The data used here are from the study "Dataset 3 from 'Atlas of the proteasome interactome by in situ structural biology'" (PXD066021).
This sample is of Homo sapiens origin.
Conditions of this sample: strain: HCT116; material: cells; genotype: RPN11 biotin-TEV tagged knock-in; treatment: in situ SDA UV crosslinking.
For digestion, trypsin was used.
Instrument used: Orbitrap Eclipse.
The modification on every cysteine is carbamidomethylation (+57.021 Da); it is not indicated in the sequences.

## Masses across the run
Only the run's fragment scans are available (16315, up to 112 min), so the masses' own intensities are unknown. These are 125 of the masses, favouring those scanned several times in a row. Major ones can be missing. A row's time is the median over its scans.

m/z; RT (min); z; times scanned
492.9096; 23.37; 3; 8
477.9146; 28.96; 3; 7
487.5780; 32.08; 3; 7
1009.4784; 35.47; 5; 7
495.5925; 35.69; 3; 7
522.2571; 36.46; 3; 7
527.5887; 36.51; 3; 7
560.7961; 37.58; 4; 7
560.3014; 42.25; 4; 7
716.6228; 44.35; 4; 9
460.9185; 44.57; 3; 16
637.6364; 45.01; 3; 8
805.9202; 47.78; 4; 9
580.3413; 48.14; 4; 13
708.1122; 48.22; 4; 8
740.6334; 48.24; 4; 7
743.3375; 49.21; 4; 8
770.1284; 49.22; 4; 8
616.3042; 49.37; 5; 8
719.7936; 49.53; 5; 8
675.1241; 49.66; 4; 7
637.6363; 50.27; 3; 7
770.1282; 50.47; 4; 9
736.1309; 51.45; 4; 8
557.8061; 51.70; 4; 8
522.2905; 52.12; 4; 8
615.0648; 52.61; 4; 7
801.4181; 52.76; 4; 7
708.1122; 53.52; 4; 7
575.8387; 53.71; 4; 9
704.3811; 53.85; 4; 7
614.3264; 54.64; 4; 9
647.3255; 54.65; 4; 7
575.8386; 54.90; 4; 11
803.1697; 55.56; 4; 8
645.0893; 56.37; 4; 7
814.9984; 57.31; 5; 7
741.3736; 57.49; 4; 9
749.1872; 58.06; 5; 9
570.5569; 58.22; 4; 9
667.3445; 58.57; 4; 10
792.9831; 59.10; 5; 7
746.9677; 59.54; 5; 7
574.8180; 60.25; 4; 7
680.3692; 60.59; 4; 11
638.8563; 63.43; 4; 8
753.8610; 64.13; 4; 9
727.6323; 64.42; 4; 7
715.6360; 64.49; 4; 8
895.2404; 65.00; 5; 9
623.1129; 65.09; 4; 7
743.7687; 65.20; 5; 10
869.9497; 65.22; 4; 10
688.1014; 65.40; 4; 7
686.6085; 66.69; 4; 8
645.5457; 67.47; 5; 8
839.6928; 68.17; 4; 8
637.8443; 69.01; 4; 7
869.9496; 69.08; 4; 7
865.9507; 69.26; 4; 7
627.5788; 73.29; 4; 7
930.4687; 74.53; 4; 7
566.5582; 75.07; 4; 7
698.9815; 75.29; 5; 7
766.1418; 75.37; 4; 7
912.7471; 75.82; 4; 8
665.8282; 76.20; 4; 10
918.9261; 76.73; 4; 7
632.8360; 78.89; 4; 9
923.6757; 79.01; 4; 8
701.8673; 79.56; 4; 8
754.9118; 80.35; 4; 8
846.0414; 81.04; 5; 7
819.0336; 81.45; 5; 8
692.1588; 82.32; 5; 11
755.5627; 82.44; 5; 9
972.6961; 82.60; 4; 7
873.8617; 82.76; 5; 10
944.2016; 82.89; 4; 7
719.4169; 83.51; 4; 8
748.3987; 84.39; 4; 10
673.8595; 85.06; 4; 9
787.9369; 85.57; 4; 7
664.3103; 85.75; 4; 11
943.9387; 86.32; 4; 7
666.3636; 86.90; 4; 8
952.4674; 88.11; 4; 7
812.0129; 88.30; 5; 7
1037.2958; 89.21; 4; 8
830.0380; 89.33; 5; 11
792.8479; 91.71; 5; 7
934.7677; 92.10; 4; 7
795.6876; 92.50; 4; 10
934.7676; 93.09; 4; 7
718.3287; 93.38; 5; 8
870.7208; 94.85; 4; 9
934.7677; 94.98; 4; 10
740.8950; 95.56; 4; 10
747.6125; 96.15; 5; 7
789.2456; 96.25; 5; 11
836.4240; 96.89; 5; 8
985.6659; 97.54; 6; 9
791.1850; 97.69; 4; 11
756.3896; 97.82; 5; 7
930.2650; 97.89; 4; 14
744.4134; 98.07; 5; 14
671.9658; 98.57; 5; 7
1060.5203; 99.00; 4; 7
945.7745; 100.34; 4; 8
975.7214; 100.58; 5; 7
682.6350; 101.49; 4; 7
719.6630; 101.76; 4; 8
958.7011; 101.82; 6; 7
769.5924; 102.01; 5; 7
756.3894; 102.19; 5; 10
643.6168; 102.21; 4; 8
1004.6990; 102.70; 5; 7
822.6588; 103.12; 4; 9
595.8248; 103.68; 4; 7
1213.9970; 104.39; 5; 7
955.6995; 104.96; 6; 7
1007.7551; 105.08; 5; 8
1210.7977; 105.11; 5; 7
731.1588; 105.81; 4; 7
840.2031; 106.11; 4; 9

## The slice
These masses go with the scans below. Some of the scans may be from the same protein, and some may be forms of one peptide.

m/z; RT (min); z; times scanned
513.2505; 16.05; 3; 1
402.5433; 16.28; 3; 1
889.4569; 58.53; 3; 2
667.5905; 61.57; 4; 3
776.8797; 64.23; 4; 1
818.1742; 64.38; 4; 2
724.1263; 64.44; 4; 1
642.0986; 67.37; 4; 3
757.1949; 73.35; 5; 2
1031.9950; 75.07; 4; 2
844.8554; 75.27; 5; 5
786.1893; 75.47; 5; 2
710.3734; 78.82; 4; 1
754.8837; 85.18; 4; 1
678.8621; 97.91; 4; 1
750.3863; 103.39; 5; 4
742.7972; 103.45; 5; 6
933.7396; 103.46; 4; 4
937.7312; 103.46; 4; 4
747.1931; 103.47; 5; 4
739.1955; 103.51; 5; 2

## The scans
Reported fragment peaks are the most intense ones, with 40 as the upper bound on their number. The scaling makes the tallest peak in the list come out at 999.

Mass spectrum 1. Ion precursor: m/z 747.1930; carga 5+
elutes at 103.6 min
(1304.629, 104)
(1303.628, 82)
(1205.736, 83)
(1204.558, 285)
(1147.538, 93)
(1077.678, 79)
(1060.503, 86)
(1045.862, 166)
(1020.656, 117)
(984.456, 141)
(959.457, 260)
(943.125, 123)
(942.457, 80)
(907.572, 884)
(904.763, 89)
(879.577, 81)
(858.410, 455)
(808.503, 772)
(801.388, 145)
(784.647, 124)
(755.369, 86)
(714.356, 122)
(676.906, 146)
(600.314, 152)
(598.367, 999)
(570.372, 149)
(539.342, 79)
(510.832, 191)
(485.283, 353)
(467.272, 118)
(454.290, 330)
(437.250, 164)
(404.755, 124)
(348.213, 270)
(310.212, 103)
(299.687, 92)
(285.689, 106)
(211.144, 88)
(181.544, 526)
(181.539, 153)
Marked peaks:
y(3) +YVR: 437.25
y(4) +Y: 600.31
y(5) +N: 714.36
y(6) +S: 801.39
y(7) +G: 858.41
y(8) +T: 959.46
y(9) +T: 1060.50
y(10) +S: 1147.54
y(11) +G: 1204.56
y(12) +V: 1303.63
y(18)++: 984.46
b(4): 485.28
b(5) +I: 598.37
b(5)++: 299.69
b(6)++ +P: 348.21
b(7) +L: 808.50
b(7)++: 404.76
b(8) +V: 907.57
b(8)++: 454.29
b(9) +I: 1020.66
b(9)++: 510.83
b(10) +G: 1077.68
b(10)++: 539.34
b(11) +Q: 1205.74
b(12)++ +F: 676.91
b(4)-H2O: 467.27
a(5): 570.37
a(8): 879.58
internal-IP: 211.14
internal-PLV: 310.21
y(12) 13C: 1304.63
Putative peptide: RIQSIPLVIGQFLEAVDQNTAIVGSTTGSNYYVR with a sodium ion in place of a proton (+21.982 Da); the site is not settled
Estimated confidence: 90%
Next best: none
From: 26S proteasome regulatory subunit 6B (PSMC4, P43686)

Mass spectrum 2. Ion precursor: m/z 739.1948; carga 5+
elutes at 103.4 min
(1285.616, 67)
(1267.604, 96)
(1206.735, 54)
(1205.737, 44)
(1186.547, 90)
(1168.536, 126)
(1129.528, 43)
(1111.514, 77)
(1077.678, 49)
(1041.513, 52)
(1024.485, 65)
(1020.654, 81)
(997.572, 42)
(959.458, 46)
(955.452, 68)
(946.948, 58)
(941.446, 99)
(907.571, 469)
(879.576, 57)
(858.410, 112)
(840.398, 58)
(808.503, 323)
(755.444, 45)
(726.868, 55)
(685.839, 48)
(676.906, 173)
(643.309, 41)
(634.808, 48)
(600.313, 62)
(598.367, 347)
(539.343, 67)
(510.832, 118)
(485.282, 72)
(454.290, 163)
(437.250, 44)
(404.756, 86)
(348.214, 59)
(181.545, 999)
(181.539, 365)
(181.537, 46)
Marked peaks:
y(3) +YVR: 437.25
y(4) +Y: 600.31
y(7) +GSN: 858.41
y(8) +T: 959.46
y(10) +ST[-18.0106]: 1129.53
y(11) +G: 1186.55
y(12) +V: 1285.62
y(12)++: 643.31
b(4): 485.28
b(5) +I: 598.37
b(6)++ +P: 348.21
b(7) +L: 808.50
b(7)++: 404.76
b(8) +V: 907.57
b(8)++: 454.29
b(9) +I: 1020.65
b(9)++: 510.83
b(10) +G: 1077.68
b(10)++: 539.34
b(11) +Q: 1205.74
b(12)++ +F: 676.91
y(7)-H2O: 840.40
y(8)-H2O: 941.45
y(9)-H2O: 1024.49
y(10)-H2O: 1111.51
y(11)-H2O: 1168.54
y(12)-H2O: 1267.60
y(18)-H2O++: 955.45
a(8): 879.58
b(11) 13C: 1206.74
Putative peptide: RIQSIPLVIGQFLEAVDQNTAIVGST[-18.0106]TGSNYYVR
Estimated confidence: 25%
Next best: RIQSIPLVIGQFLEAVDQNTAIVGSTT[-18.0106]GSNYYVR - 10%; other - 65%
These differ only in where the modification sits.
From: 26S proteasome regulatory subunit 6B (PSMC4, P43686), if the peptide is right

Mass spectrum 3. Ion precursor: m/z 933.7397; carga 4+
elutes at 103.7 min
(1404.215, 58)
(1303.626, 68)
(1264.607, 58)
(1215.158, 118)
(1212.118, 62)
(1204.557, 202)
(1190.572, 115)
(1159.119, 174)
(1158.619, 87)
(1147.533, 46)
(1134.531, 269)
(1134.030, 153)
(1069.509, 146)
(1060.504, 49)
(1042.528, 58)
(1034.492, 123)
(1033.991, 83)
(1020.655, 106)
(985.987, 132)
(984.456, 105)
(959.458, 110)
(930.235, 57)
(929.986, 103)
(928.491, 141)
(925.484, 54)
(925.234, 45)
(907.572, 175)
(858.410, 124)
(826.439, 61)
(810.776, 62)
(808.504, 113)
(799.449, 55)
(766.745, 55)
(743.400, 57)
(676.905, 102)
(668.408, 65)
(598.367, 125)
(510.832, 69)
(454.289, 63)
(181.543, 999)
Marked peaks:
y(7): 858.41
y(8) +T: 959.46
y(9) +T: 1060.50
y(10) +S: 1147.53
y(11) +G: 1204.56
y(12) +V: 1303.63
y(18)++: 984.46
y(19)++ +V: 1033.99
y(20)++ +A: 1069.51
y(21)++ +E: 1134.03
y(22)++ +L: 1190.57
b(5): 598.37
b(7) +PL: 808.50
b(8) +V: 907.57
b(8)++: 454.29
b(9) +I: 1020.66
b(9)++: 510.83
b(12)++ +GQF: 676.91
b(21)++: 1158.62
b(22)++ +I: 1215.16
y(19)++ 13C: 1034.49
y(21)++ 13C: 1134.53
b(21)++ 13C: 1159.12
Putative peptide: RIQSIPLVIGQFLEAVDQNTAIVGSTTGSNYYVR + a sodium ion in place of a proton (+21.982 Da) (site open)
Estimated confidence: 40%
Next best: other - 60%
From: 26S proteasome regulatory subunit 6B (PSMC4, P43686), if the peptide is right

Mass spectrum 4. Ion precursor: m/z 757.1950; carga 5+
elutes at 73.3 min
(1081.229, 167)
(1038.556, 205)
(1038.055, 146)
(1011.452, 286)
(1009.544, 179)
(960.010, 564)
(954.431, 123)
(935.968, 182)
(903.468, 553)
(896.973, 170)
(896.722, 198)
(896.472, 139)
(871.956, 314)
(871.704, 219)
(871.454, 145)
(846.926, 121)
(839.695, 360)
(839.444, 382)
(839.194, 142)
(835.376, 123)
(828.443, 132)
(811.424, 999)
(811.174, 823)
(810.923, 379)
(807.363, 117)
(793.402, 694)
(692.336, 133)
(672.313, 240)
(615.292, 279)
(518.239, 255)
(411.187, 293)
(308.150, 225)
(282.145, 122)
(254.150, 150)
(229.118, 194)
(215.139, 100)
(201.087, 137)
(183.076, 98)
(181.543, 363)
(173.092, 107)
Marked peaks:
y(5): 518.24
y(6) +P: 615.29
y(6)++: 308.15
y(7) +G: 672.31
y(8) +Y: 835.38
y(15)++: 793.40
y(18)++ +GID: 935.97
y(23)+++: 839.44
b(2) +EA: 201.09
b(2)-H2O: 183.08
b(3)-H2O: 282.15
b(4)-H2O: 411.19
a(2): 173.09
Putative peptide: EAVELPLTHFELYKQIGIDPPRGVLMYGPPGCGK
Estimated confidence: 60%
Next best: other - 40%
From: 26S proteasome regulatory subunit 6B (PSMC4, P43686), if the peptide is right

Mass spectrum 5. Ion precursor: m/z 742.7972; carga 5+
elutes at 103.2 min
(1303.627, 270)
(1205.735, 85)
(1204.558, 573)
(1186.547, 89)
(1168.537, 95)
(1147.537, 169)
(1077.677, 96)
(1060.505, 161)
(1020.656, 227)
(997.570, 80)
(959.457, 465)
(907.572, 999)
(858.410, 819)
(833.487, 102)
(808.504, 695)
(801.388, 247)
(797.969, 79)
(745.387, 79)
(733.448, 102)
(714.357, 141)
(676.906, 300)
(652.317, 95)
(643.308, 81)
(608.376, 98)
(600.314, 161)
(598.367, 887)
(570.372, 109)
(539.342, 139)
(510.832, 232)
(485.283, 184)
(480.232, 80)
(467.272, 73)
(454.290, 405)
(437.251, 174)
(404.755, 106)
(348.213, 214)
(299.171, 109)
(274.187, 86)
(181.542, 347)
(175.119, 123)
Against scan 1, the neutral mass is about 21.98 Da lighter. Recurring here: scan 1's y(5), y(6), y(7), y(8), y(9), y(10), y(11) and y(12).
Marked peaks:
y(1) +R: 175.12
y(2) +V: 274.19
y(3) +Y: 437.25
y(4) +Y: 600.31
y(5) +N: 714.36
y(6) +S: 801.39
y(7) +G: 858.41
y(8) +T: 959.46
y(8)++: 480.23
y(9) +T: 1060.51
y(10) +S: 1147.54
y(11) +G: 1204.56
y(12) +V: 1303.63
y(12)++: 652.32
b(4): 485.28
b(5) +I: 598.37
b(6)++ +P: 348.21
b(7) +L: 808.50
b(7)++: 404.76
b(8) +V: 907.57
b(8)++: 454.29
b(9) +I: 1020.66
b(9)++: 510.83
b(10) +G: 1077.68
b(10)++: 539.34
b(11) +Q: 1205.74
b(12)++ +F: 676.91
b(13)++ +L: 733.45
b(14)++ +E: 797.97
b(15)++ +A: 833.49
y(11)-H2O: 1186.55
y(12)-H2O++: 643.31
b(4)-H2O: 467.27
a(5): 570.37
internal-IGQ: 299.17
internal-PLVIGQ: 608.38
Putative peptide: RIQSIPLVIGQFLEAVDQNTAIVGSTTGSNYYVR
Estimated confidence: 99%
Next best: none
From: 26S proteasome regulatory subunit 6B (PSMC4, P43686)

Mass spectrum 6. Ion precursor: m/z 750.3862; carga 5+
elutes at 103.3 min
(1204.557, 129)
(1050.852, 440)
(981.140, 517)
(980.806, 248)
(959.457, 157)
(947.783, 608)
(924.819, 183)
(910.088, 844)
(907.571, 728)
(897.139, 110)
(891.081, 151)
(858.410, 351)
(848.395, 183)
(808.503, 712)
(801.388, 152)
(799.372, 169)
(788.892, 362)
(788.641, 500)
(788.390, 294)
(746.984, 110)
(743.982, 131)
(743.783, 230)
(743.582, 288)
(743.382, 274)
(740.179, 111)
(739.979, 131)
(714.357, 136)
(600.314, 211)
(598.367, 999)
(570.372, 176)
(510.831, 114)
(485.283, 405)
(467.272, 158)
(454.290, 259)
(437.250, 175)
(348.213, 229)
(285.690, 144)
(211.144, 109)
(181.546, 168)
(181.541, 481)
Marked peaks:
y(3) +YVR: 437.25
y(4) +Y: 600.31
y(5) +N: 714.36
y(6) +S: 801.39
y(7) +G: 858.41
y(8) +T: 959.46
y(11) +GST: 1204.56
b(4): 485.28
b(5) +I: 598.37
b(6)++ +P: 348.21
b(7) +L: 808.50
b(8) +V: 907.57
b(8)++: 454.29
b(9)++ +I: 510.83
b(4)-H2O: 467.27
a(5): 570.37
prec-NH3^5: 746.98
internal-IP: 211.14
Putative peptide: RIQSIPLVIGQFLEAVDQNTAIVGSTTGSNYYVR, carrying a calcium ion in place of two protons (+37.947 Da) at an undetermined site
Estimated confidence: 40%
Next best: other - 60%
From: 26S proteasome regulatory subunit 6B (PSMC4, P43686), if the peptide is right

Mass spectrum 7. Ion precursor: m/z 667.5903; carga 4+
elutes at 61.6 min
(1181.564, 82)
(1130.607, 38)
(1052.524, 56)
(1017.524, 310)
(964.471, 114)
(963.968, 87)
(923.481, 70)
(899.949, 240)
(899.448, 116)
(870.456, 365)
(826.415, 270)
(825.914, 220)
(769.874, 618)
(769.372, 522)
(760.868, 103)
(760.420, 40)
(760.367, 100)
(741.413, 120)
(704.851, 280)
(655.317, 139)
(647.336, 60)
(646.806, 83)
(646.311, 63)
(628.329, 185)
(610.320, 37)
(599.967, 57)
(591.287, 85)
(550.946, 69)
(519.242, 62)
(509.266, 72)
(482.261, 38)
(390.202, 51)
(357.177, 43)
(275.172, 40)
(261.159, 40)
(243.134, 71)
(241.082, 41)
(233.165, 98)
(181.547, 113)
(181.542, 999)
Marked peaks:
y(2) +QK: 275.17
y(4) +DE: 519.24
y(5) +K: 647.34
y(6) +I: 760.42
y(7) +Y: 923.48
y(8) +E: 1052.52
y(9) +E: 1181.56
y(9)++: 591.29
y(10)++ +Q: 655.32
y(11)++ +V: 704.85
y(12)++ +E: 769.37
y(13)++ +L: 825.91
y(13)+++: 550.95
y(14)++ +F: 899.45
y(14)+++: 599.97
y(15)++ +E: 963.97
b(5): 628.33
b(6) +L: 741.41
b(7) +E: 870.46
b(8) +F: 1017.52
b(8)++: 509.27
b(9) +L: 1130.61
y(10)-H2O++: 646.31
y(10)-NH3++: 646.81
y(12)-H2O++: 760.37
b(4)-NH3: 482.26
b(5)-H2O: 610.32
internal-FL-CO: 233.17
internal-EL: 243.13
internal-FL: 261.16
internal-EVQ: 357.18
internal-LEF: 390.20
y(12)-H2O++ 13C: 760.87
y(12)++ 13C: 769.87
y(13)++ 13C: 826.42
y(14)++ 13C: 899.95
y(15)++ 13C: 964.47
Putative peptide: KLQQ[+0.9840]ELEFLEVQEEYIKDEQK
Estimated confidence: 60%
Next best: KLQ[+0.9840]QELEFLEVQEEYIKDEQK - 40%
These differ only in where the modification sits.
From: 26S proteasome regulatory subunit 6B (PSMC4, P43686)

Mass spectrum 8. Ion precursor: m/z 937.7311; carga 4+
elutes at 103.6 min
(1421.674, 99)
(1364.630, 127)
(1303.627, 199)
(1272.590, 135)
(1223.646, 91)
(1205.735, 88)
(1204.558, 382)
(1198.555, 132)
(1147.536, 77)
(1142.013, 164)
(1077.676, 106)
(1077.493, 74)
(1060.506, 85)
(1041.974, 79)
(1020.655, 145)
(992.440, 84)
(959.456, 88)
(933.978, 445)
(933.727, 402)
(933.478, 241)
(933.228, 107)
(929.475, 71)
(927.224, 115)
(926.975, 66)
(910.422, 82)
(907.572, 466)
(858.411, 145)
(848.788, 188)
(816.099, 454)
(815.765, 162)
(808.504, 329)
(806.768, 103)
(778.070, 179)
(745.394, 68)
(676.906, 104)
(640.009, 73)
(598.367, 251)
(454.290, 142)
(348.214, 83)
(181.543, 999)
Relative to scan 5, this peptide measures about 37.95 Da heavier. The peaks in common include that scan's b(11), b(12)++, y(7), y(8), y(9), y(10), y(11) and y(12).
Marked peaks:
y(7): 858.41
y(8) +T: 959.46
y(9) +T: 1060.51
y(10) +S: 1147.54
y(11) +G: 1204.56
y(12) +V: 1303.63
y(18)++: 992.44
y(19)++ +V: 1041.97
y(20)++ +A: 1077.49
y(21)++ +E: 1142.01
y(22)++ +L: 1198.56
y(25)++ +GQF: 1364.63
b(5): 598.37
b(6)++ +P: 348.21
b(7) +L: 808.50
b(8) +V: 907.57
b(8)++: 454.29
b(9) +I: 1020.66
b(10) +G: 1077.68
b(11) +Q: 1205.74
b(12)++ +F: 676.91
prec-H2O++++: 933.23
prec-NH3++++: 933.48
prec-NH3++++ 13C: 933.73
prec-NH3++++ 13C2: 933.98
Putative peptide: RIQSIPLVIGQFLEAVDQNTAIVGSTTGSNYYVR, carrying a calcium ion in place of two protons (+37.947 Da) at an undetermined site
Estimated confidence: 90%
Next best: none
From: 26S proteasome regulatory subunit 6B (PSMC4, P43686)

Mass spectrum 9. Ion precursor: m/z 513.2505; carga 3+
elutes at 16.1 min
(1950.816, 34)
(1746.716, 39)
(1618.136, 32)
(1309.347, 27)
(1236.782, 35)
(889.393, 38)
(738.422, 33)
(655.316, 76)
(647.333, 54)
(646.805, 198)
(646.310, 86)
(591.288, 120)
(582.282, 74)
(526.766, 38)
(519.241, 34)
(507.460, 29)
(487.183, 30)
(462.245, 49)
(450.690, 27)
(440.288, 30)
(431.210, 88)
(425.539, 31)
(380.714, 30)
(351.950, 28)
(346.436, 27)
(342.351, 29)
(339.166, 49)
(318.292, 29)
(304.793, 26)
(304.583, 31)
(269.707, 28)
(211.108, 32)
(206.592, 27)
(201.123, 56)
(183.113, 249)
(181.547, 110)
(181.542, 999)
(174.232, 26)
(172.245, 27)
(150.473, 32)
Marked peaks:
y(4): 519.24
y(5) +K: 647.33
y(6)++ +I: 380.71
y(7)++ +Y: 462.25
y(8)++ +E: 526.77
y(9)++ +E: 591.29
y(10)++ +Q: 655.32
y(9)-H2O++: 582.28
y(10)-H2O++: 646.31
y(10)-NH3++: 646.81
b(2)-H2O: 211.11
b(3)-H2O: 339.17
a(2): 201.12
Putative peptide: EVQEEYIKDEQK
Estimated confidence: 99%
Next best: none
From: 26S proteasome regulatory subunit 6B (PSMC4, P43686)

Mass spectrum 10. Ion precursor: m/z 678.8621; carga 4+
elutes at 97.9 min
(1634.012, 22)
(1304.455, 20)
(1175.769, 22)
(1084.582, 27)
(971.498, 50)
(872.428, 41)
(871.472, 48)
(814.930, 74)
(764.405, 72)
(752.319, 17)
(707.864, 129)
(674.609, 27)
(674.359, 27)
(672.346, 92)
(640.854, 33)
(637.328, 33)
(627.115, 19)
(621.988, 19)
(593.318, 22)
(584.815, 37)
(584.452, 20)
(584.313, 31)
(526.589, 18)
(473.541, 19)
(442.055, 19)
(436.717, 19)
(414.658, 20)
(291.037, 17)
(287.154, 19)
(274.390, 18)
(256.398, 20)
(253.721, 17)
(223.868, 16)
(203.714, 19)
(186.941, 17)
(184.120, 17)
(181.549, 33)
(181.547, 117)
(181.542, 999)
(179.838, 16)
Marked peaks:
y(12)++: 672.35
y(13)++ +A: 707.86
y(14)++ +L: 764.41
y(15)++ +T: 814.93
y(16)++ +L: 871.47
b(7): 872.43
b(7)++: 436.72
b(8) +V: 971.50
b(9) +L: 1084.58
b(10)++ +T: 593.32
b(10)-H2O++: 584.31
b(11)-H2O++: 640.85
prec-H2O++++: 674.36
prec-NH3++++: 674.61
b(10)-H2O++ 13C: 584.82
Putative peptide: QRMDILDVLTLAAQELSRPGCLGR
Estimated confidence: 90%
Next best: none
From: Telomere length regulation protein TEL2 homolog (TELO2, Q9Y4R8)

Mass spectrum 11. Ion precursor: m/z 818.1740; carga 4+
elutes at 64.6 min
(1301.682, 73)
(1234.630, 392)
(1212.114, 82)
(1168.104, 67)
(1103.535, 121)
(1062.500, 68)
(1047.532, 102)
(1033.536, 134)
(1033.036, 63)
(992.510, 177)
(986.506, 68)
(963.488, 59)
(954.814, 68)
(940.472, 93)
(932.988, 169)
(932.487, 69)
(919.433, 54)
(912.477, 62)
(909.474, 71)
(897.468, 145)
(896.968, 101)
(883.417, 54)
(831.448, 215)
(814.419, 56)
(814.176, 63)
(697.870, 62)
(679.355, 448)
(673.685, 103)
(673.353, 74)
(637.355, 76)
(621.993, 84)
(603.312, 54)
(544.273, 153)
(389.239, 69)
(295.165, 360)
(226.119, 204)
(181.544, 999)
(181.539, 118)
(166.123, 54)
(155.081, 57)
Marked peaks:
y(8): 963.49
y(10)++ +LE: 603.31
b(18)++: 1033.04
y(7)-NH3: 831.45
b(18)++ 13C: 1033.54
Putative peptide: RLIFSTITSKMNLSEEVDLEDYVARPDK
Estimated confidence: 60%
Next best: other - 40%
From: 26S proteasome regulatory subunit 6B (PSMC4, P43686), if the peptide is right

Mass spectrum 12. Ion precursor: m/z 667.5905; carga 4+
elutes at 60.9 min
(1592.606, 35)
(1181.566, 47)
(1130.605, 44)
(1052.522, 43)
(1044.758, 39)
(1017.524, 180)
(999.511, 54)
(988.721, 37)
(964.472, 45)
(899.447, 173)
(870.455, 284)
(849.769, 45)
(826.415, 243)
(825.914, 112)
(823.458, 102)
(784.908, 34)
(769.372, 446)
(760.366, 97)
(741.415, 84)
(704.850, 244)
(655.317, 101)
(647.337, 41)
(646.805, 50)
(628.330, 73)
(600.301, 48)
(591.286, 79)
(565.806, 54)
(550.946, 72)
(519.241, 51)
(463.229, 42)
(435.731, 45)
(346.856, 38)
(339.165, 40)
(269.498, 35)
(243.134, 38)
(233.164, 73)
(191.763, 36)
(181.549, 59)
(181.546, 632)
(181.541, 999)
Compared with scan 9, this peptide measures about 1129.60 Da heavier. Recurring here: that scan's y(4), y(5), y(9)++ and y(10)++.
Marked peaks:
y(4): 519.24
y(5) +K: 647.34
y(8) +EYI: 1052.52
y(9) +E: 1181.57
y(9)++: 591.29
y(10)++ +Q: 655.32
y(11)++ +V: 704.85
y(12)++ +E: 769.37
y(13)++ +L: 825.91
y(13)+++: 550.95
y(14)++ +F: 899.45
b(5): 628.33
b(6) +L: 741.42
b(7) +E: 870.46
b(7)++: 435.73
b(8) +F: 1017.52
b(9) +L: 1130.61
b(9)++: 565.81
y(10)-NH3++: 646.81
y(12)-H2O++: 760.37
b(8)-H2O: 999.51
internal-EL: 243.13
Putative peptide: KLQQ[+0.9840]ELEFLEVQEEYIKDEQK
Estimated confidence: 55%
Next best: KLQ[+0.9840]QELEFLEVQEEYIKDEQK - 45%
These differ only in where the modification sits.
From: 26S proteasome regulatory subunit 6B (PSMC4, P43686)

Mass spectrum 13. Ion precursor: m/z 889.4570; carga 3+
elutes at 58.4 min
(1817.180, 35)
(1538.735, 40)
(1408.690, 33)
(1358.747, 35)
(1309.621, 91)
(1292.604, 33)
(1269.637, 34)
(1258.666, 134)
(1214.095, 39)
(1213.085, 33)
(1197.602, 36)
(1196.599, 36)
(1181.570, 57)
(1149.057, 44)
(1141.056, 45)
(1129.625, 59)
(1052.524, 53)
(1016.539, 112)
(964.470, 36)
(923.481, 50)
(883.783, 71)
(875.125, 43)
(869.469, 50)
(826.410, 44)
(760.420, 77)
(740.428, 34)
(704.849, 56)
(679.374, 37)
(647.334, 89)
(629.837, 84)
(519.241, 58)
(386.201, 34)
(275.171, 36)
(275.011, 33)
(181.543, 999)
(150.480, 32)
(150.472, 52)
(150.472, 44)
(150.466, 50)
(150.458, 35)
Marked peaks:
y(2) +QK: 275.17
y(4) +DE: 519.24
y(5) +K: 647.33
y(6) +I: 760.42
y(7) +Y: 923.48
y(8) +E: 1052.52
y(9) +E: 1181.57
y(10) +Q: 1309.62
y(11) +V: 1408.69
y(11)++: 704.85
y(18)++: 1149.06
y(19)++ +Q: 1213.09
y(20)++ +L: 1269.64
b(6): 740.43
b(7) +E: 869.47
b(8) +F: 1016.54
b(9) +L: 1129.63
b(10) +E: 1258.67
b(10)++: 629.84
b(11)++ +V: 679.37
b(19)++: 1196.60
y(3)-H2O: 386.20
y(10)-NH3: 1292.60
prec-NH3+++: 883.78
Putative peptide: KLQQELEFLEVQEEYIKDEQK
Estimated confidence: 99%
Next best: none
From: 26S proteasome regulatory subunit 6B (PSMC4, P43686)

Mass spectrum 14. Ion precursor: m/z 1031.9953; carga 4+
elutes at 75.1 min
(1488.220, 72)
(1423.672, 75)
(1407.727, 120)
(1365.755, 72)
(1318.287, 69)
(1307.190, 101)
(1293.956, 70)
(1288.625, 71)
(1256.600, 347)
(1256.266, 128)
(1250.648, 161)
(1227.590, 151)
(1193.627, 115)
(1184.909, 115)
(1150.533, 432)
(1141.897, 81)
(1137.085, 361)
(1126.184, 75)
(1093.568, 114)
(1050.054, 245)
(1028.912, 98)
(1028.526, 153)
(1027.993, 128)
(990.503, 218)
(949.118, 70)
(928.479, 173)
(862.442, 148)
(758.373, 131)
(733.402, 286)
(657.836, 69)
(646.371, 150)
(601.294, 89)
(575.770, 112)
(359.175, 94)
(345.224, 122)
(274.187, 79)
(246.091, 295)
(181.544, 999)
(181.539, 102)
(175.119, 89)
Marked peaks:
y(1) +R: 175.12
y(2) +V: 274.19
y(3) +A: 345.22
y(6) +GML: 646.37
y(7) +S: 733.40
y(8) +E: 862.44
y(9) +Q: 990.50
y(10) +C: 1150.53
y(10)++: 575.77
y(34)+++: 1256.27
y(35)+++ +L: 1293.96
b(2) +MN: 246.09
b(3) +L: 359.18
b(27)++: 1488.22
y(34)+++ 13C: 1256.60
Putative peptide: MNLSEEVDLEDYVARPDKISGADINSICQESGMLAVR
Estimated confidence: 90%
Next best: none
From: 26S proteasome regulatory subunit 6B (PSMC4, P43686)

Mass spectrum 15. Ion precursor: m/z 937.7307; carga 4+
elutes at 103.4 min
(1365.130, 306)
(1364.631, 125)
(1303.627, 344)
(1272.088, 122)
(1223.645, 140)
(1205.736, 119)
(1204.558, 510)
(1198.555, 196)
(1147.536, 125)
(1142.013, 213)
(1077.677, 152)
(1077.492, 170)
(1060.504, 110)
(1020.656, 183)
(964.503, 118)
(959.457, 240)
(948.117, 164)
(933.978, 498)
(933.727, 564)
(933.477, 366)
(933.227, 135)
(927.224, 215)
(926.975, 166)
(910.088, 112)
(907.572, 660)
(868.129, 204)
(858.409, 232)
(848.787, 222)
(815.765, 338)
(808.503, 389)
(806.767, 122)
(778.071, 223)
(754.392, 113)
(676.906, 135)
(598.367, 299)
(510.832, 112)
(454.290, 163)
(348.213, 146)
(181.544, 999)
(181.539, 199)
Marked peaks:
y(7): 858.41
y(8) +T: 959.46
y(9) +T: 1060.50
y(10) +S: 1147.54
y(11) +G: 1204.56
y(12) +V: 1303.63
y(20)++: 1077.49
y(21)++ +E: 1142.01
y(22)++ +L: 1198.56
y(23)++ +F: 1272.09
y(25)++ +GQ: 1364.63
b(5): 598.37
b(6)++ +P: 348.21
b(7) +L: 808.50
b(8) +V: 907.57
b(8)++: 454.29
b(9) +I: 1020.66
b(9)++: 510.83
b(10) +G: 1077.68
b(11) +Q: 1205.74
b(12)++ +F: 676.91
prec-H2O++++: 933.23
prec-NH3++++: 933.48
prec-NH3++++ 13C: 933.73
prec-NH3++++ 13C2: 933.98
y(25)++ 13C: 1365.13
Putative peptide: RIQSIPLVIGQFLEAVDQNTAIVGSTTGSNYYVR with a calcium ion in place of two protons (+37.947 Da); the site is not settled
Estimated confidence: 40%
Next best: other - 60%
From: 26S proteasome regulatory subunit 6B (PSMC4, P43686), if the peptide is right

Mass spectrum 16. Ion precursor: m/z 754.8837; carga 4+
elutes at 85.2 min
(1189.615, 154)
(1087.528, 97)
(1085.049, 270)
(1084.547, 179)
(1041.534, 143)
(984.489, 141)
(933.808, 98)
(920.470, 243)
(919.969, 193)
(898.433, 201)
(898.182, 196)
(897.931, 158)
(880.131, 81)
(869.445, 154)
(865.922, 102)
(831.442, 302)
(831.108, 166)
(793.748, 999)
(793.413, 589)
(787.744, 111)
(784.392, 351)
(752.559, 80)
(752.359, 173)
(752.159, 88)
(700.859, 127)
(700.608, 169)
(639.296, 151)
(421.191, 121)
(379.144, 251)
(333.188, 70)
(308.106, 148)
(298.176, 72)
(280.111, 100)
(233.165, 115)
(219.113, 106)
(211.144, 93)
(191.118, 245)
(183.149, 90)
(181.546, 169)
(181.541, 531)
Marked peaks:
y(3) +SAR: 333.19
y(10): 1087.53
y(14)++: 784.39
y(16)++ +GL: 869.45
y(17)++ +T: 919.97
y(18)++ +E: 984.49
y(20)++ +SL: 1084.55
y(22)++ +PL: 1189.62
y(22)+++: 793.41
y(23)+++ +L: 831.11
y(24)+++ +F: 880.13
b(2) +AF: 219.11
b(3) +C: 379.14
b(5) +FL: 639.30
a(2): 191.12
internal-PLS: 298.18
internal-CFL: 421.19
y(22)+++ 13C: 793.75
y(23)+++ 13C: 831.44
y(17)++ 13C: 920.47
y(20)++ 13C: 1085.05
Putative peptide: AFCFLPLSLETGLPFHVNGHFALDSAR
Estimated confidence: 90%
Next best: none
From: Sacsin (SACS, Q9NZJ4)

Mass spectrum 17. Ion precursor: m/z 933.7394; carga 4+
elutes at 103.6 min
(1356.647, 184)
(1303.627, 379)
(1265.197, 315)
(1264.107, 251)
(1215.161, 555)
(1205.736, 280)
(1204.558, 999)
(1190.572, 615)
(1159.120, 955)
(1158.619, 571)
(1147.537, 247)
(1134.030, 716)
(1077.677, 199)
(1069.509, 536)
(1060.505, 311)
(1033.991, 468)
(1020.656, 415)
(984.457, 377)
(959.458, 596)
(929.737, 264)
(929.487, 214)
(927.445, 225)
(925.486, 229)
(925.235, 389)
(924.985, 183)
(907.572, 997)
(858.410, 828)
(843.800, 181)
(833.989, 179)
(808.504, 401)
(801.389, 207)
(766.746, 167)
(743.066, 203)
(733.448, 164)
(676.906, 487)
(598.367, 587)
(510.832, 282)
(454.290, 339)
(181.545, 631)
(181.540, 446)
The same neutral mass as scan 1, at another charge and at about the same time. The peaks in common include that scan's y(6), y(7), y(8), y(9), y(10), y(11), y(12) and y(18)++.
Marked peaks:
y(6): 801.39
y(7) +G: 858.41
y(8) +T: 959.46
y(9) +T: 1060.51
y(10) +S: 1147.54
y(11) +G: 1204.56
y(12) +V: 1303.63
y(18)++: 984.46
y(19)++ +V: 1033.99
y(20)++ +A: 1069.51
y(21)++ +E: 1134.03
y(22)++ +L: 1190.57
y(23)++ +F: 1264.11
y(25)++ +GQ: 1356.65
b(5): 598.37
b(7) +PL: 808.50
b(8) +V: 907.57
b(8)++: 454.29
b(9) +I: 1020.66
b(9)++: 510.83
b(10) +G: 1077.68
b(11) +Q: 1205.74
b(12)++ +F: 676.91
b(13)++ +L: 733.45
b(21)++: 1158.62
b(22)++ +I: 1215.16
prec-NH3++++: 929.49
prec-NH3++++ 13C: 929.74
b(21)++ 13C: 1159.12
Putative peptide: RIQSIPLVIGQFLEAVDQNTAIVGSTTGSNYYVR with a sodium ion in place of a proton (+21.982 Da) (unlocalised)
Estimated confidence: 90%
Next best: none
From: 26S proteasome regulatory subunit 6B (PSMC4, P43686)

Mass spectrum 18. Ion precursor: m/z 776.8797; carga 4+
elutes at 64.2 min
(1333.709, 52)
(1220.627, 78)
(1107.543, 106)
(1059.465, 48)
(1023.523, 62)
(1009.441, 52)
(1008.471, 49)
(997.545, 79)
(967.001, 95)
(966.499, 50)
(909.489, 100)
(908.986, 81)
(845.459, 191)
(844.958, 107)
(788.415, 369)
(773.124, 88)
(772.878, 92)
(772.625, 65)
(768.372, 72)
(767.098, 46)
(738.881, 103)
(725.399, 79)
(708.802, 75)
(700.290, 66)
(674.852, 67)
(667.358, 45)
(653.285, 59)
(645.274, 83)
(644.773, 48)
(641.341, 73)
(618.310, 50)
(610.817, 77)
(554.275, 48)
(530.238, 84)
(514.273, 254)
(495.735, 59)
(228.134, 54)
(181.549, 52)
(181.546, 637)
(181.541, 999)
Marked peaks:
y(4): 514.27
y(9): 1009.44
y(11)++ +LL: 618.31
y(12)++ +L: 674.85
y(13)++ +Q: 738.88
y(14)++ +V: 788.42
y(15)++ +I: 844.96
y(16)++ +Q: 908.99
y(17)++ +D: 966.50
y(18)++ +N: 1023.52
b(6): 641.34
b(10): 1059.47
b(10)++: 530.24
b(12)++ +ND: 644.77
b(13)++ +Q: 708.80
b(13)-NH3++: 700.29
prec-NH3++++: 772.63
prec-NH3++++ 13C: 772.88
prec-NH3++++ 13C2: 773.12
y(15)++ 13C: 845.46
y(16)++ 13C: 909.49
y(17)++ 13C: 967.00
Putative peptide: TALHFASCNGNDQIVQLLLDHGADPNQR
Estimated confidence: 90%
Next best: none
From: Ankyrin repeat domain-containing protein 54 (ANKRD54, Q6NXT1)

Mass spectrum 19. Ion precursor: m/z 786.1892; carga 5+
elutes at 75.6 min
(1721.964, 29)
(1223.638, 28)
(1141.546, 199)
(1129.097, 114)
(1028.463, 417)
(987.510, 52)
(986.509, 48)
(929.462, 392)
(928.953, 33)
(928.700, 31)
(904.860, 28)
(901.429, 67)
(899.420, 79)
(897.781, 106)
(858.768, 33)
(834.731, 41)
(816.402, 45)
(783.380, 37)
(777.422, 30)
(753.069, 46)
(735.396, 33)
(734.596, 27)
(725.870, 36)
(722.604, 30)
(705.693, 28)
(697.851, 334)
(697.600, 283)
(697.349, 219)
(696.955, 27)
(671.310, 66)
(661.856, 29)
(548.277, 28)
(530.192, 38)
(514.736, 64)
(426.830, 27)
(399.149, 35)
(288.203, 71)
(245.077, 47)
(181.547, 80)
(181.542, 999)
Marked peaks:
y(2) +LR: 288.20
y(7): 816.40
y(9) +GI: 986.51
y(20)++: 1129.10
y(20)+++: 753.07
y(23)+++ +GEM: 858.77
y(25)+++ +PD: 929.46
b(6): 671.31
b(8) +LD: 899.42
b(9) +E: 1028.46
b(9)++: 514.74
b(10) +I: 1141.55
internal-PDGE: 399.15
internal-PDGEM: 530.19
y(9) 13C: 987.51
Putative peptide: RGIDDNLDEIPDGEMPQVDHLVFVVHGIGPVCDLR
Estimated confidence: 90%
Next best: none
From: SEC23-interacting protein (SEC23IP, Q9Y6Y8)

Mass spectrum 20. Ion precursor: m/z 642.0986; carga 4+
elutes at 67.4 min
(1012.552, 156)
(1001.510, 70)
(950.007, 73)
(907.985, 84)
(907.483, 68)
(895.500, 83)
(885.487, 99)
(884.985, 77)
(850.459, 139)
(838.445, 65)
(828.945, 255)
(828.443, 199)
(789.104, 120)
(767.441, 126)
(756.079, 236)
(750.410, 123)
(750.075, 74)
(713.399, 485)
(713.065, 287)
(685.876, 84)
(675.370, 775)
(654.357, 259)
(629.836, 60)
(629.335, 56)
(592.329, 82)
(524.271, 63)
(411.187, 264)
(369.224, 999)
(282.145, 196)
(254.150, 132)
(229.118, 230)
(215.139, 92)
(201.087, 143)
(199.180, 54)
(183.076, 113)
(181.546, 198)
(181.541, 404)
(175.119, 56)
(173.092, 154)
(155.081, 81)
Marked peaks:
y(1) +R: 175.12
y(3) +PP: 369.22
y(6) +GID: 654.36
y(7) +I: 767.44
y(8) +Q: 895.50
y(15)++: 907.48
y(17)++ +PL: 1012.55
y(17)+++: 675.37
y(18)+++ +L: 713.07
y(19)+++ +E: 756.08
y(20)+++ +V: 789.10
b(2) +EA: 201.09
y(7)-NH3: 750.41
b(2)-H2O: 183.08
b(3)-H2O: 282.15
b(4)-H2O: 411.19
b(5)-H2O: 524.27
a(2): 173.09
internal-LT: 215.14
internal-VE: 229.12
y(18)+++ 13C: 713.40
y(15)++ 13C: 907.99
Putative peptide: EAVELPLTHFELYKQIGIDPPR
Estimated confidence: 90%
Next best: none
From: 26S proteasome regulatory subunit 6B (PSMC4, P43686)

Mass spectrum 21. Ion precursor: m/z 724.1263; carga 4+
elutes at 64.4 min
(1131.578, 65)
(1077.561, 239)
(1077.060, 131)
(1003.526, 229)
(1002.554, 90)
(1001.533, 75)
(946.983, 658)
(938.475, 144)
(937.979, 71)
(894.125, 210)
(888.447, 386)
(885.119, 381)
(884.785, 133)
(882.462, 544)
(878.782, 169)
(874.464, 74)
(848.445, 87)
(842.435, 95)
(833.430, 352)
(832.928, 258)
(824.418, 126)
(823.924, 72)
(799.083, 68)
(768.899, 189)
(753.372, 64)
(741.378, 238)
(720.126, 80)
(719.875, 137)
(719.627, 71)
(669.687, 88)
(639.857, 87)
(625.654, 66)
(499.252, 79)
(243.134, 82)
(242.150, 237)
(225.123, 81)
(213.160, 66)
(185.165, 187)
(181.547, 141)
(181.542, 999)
Marked peaks:
y(7): 874.46
y(8) +K: 1002.55
y(10)++ +YI: 639.86
y(12)++ +EE: 768.90
y(13)++ +Q: 832.93
y(14)++ +V: 882.46
y(15)++ +E: 946.98
y(16)++ +L: 1003.53
y(17)++ +F: 1077.06
y(19)+++ +LE: 799.08
y(21)+++ +QE: 884.79
b(2) +LQ: 242.15
b(4) +QE: 499.25
b(6) +LE: 741.38
b(7) +F: 888.45
b(8) +L: 1001.53
y(13)-H2O++: 823.92
y(13)-NH3++: 824.42
y(15)-H2O++: 937.98
y(15)-NH3++: 938.48
b(2)-NH3: 225.12
prec-H2O++++: 719.63
prec-NH3++++: 719.88
internal-EL: 243.13
prec-NH3++++ 13C: 720.13
y(13)++ 13C: 833.43
y(21)+++ 13C: 885.12
y(17)++ 13C: 1077.56
Putative peptide: LQQELEFLEVQEEYIKDEQKNLK
Estimated confidence: 99%
Next best: none
From: 26S proteasome regulatory subunit 6B (PSMC4, P43686)

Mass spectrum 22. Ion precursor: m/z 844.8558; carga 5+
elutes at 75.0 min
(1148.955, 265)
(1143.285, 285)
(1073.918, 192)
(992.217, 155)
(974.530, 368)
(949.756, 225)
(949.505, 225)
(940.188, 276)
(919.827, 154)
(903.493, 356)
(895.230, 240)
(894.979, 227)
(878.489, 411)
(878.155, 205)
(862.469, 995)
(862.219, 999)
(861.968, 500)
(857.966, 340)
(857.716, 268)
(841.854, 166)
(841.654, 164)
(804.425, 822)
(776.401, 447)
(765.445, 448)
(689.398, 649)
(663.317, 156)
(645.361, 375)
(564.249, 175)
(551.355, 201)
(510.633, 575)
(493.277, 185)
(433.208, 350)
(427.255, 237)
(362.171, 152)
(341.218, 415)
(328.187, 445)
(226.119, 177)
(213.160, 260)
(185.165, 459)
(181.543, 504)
Marked peaks: no assignments
Putative peptide: no reliable match

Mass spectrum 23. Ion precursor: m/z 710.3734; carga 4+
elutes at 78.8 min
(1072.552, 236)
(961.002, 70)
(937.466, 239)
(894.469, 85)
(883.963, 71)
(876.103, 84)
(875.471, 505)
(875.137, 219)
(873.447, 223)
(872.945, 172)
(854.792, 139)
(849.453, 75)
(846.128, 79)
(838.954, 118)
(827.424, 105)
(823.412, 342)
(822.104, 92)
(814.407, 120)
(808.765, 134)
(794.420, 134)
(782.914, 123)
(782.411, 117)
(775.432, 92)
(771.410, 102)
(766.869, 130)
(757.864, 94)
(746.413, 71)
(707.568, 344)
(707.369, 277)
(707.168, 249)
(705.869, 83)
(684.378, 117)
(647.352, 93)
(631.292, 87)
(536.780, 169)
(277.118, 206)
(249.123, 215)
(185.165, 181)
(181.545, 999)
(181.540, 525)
Marked peaks:
y(6): 684.38
y(7) +S: 771.41
y(10) +PGF: 1072.55
y(10)++: 536.78
y(23)+++: 854.79
b(2) +FE: 277.12
b(14)++: 827.42
b(15)++ +L: 883.96
b(17)++ +PG: 961.00
a(2): 249.12
prec-H2O++++: 705.87
Putative peptide: FEVGDIMLIRDHINLPGFSGQNPLR
Estimated confidence: 90%
Next best: none
From: Purine nucleoside phosphorylase (PNP, P00491)

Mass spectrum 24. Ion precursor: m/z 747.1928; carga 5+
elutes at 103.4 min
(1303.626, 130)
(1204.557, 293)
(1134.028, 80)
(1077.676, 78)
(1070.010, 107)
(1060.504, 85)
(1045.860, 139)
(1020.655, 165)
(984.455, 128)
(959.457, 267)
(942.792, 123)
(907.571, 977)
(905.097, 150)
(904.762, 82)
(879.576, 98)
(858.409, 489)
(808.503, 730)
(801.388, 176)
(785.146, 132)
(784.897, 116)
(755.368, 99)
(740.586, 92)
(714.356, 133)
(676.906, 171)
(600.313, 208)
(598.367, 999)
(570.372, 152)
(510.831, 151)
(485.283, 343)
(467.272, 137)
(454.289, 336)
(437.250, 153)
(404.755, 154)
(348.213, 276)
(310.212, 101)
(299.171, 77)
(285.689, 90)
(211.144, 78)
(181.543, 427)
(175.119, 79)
Same neutral mass as scan 17, at another charge and at about the same time. The peaks in common include that scan's y(6), y(7), y(8), y(9), y(11), y(12), y(18)++ and y(21)++.
Marked peaks:
y(1) +R: 175.12
y(3) +YV: 437.25
y(4) +Y: 600.31
y(5) +N: 714.36
y(6) +S: 801.39
y(7) +G: 858.41
y(8) +T: 959.46
y(9) +T: 1060.50
y(11) +GS: 1204.56
y(12) +V: 1303.63
y(18)++: 984.46
y(21)++ +EAV: 1134.03
b(4): 485.28
b(5) +I: 598.37
b(6)++ +P: 348.21
b(7) +L: 808.50
b(7)++: 404.76
b(8) +V: 907.57
b(8)++: 454.29
b(9) +I: 1020.66
b(9)++: 510.83
b(10) +G: 1077.68
b(12)++ +QF: 676.91
b(4)-H2O: 467.27
a(5): 570.37
a(8): 879.58
internal-IP: 211.14
internal-IGQ: 299.17
internal-PLV: 310.21
Putative peptide: RIQSIPLVIGQFLEAVDQNTAIVGSTTGSNYYVR plus a sodium ion in place of a proton (+21.982 Da), site not determined
Estimated confidence: 90%
Next best: none
From: 26S proteasome regulatory subunit 6B (PSMC4, P43686)

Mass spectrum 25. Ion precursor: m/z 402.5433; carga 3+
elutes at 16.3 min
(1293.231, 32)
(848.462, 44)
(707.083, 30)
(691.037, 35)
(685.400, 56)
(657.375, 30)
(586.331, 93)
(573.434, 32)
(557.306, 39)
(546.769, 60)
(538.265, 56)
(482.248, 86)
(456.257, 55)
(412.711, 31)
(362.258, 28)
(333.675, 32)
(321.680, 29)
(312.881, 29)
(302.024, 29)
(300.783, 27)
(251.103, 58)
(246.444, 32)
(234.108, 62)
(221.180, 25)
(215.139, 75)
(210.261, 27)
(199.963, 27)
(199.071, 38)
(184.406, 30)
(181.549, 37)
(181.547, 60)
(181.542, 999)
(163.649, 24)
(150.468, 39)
Marked peaks:
y(5): 586.33
y(6) +V: 685.40
y(7) +Y: 848.46
y(8)++ +D: 482.25
y(9)++ +E: 546.77
a(2): 215.14
Putative peptide: LEDYVARPDK
Estimated confidence: 99%
Next best: none
From: 26S proteasome regulatory subunit 6B (PSMC4, P43686)

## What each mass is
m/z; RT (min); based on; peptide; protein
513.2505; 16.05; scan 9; EVQEEYIKDEQK; PSMC4
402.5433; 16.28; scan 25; LEDYVARPDK; PSMC4
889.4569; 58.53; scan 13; KLQQELEFLEVQEEYIKDEQK; PSMC4
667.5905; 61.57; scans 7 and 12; KLQQ[+0.9840]ELEFLEVQEEYIKDEQK (site uncertain); PSMC4
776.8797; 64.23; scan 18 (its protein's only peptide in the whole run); TALHFASCNGNDQIVQLLLDHGADPNQR; ANKRD54 (rests on one peptide)
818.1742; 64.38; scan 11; RLIFSTITSKMNLSEEVDLEDYVARPDK (uncertain); PSMC4, if the peptide is right
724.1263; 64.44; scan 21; LQQELEFLEVQEEYIKDEQKNLK; PSMC4
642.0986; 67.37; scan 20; EAVELPLTHFELYKQIGIDPPR; PSMC4
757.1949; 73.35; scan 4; EAVELPLTHFELYKQIGIDPPRGVLMYGPPGCGK (uncertain); PSMC4, if the peptide is right
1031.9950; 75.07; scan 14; MNLSEEVDLEDYVARPDKISGADINSICQESGMLAVR; PSMC4
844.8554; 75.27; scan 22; unlabelled; -
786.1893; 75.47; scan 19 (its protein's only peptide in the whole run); RGIDDNLDEIPDGEMPQVDHLVFVVHGIGPVCDLR; SEC23IP (rests on one peptide)
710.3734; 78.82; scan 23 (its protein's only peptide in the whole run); FEVGDIMLIRDHINLPGFSGQNPLR; PNP (rests on one peptide)
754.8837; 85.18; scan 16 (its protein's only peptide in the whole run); AFCFLPLSLETGLPFHVNGHFALDSAR; SACS (rests on one peptide)
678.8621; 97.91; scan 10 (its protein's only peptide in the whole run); QRMDILDVLTLAAQELSRPGCLGR; TELO2 (rests on one peptide)
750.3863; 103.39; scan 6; RIQSIPLVIGQFLEAVDQNTAIVGSTTGSNYYVR and a calcium ion in place of two protons (+37.947 Da), position not fixed by the fragments (only a guess); PSMC4, if the peptide is right
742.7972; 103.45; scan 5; RIQSIPLVIGQFLEAVDQNTAIVGSTTGSNYYVR; PSMC4
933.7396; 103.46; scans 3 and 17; RIQSIPLVIGQFLEAVDQNTAIVGSTTGSNYYVR, carrying a sodium ion in place of a proton (+21.982 Da) at an undetermined site; PSMC4
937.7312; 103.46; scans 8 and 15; RIQSIPLVIGQFLEAVDQNTAIVGSTTGSNYYVR plus a calcium ion in place of two protons (+37.947 Da), site not determined; PSMC4
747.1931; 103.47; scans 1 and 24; RIQSIPLVIGQFLEAVDQNTAIVGSTTGSNYYVR and a sodium ion in place of a proton (+21.982 Da), position not fixed by the fragments; PSMC4
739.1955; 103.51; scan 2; RIQSIPLVIGQFLEAVDQNTAIVGST[-18.0106]TGSNYYVR (only a guess); PSMC4, if the peptide is right

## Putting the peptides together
- Scans 1, 5, 7, 8, 9, 12, 13, 14, 17, 20, 21, 24 and 25: 7 peptides of 26S proteasome regulatory subunit 6B (PSMC4, P43686). These scans cover residues 46-69, 81-114, 179-200 and 352-388 of its 418 residues. Scans 2, 3, 4, 6, 11 and 15 may belong here too.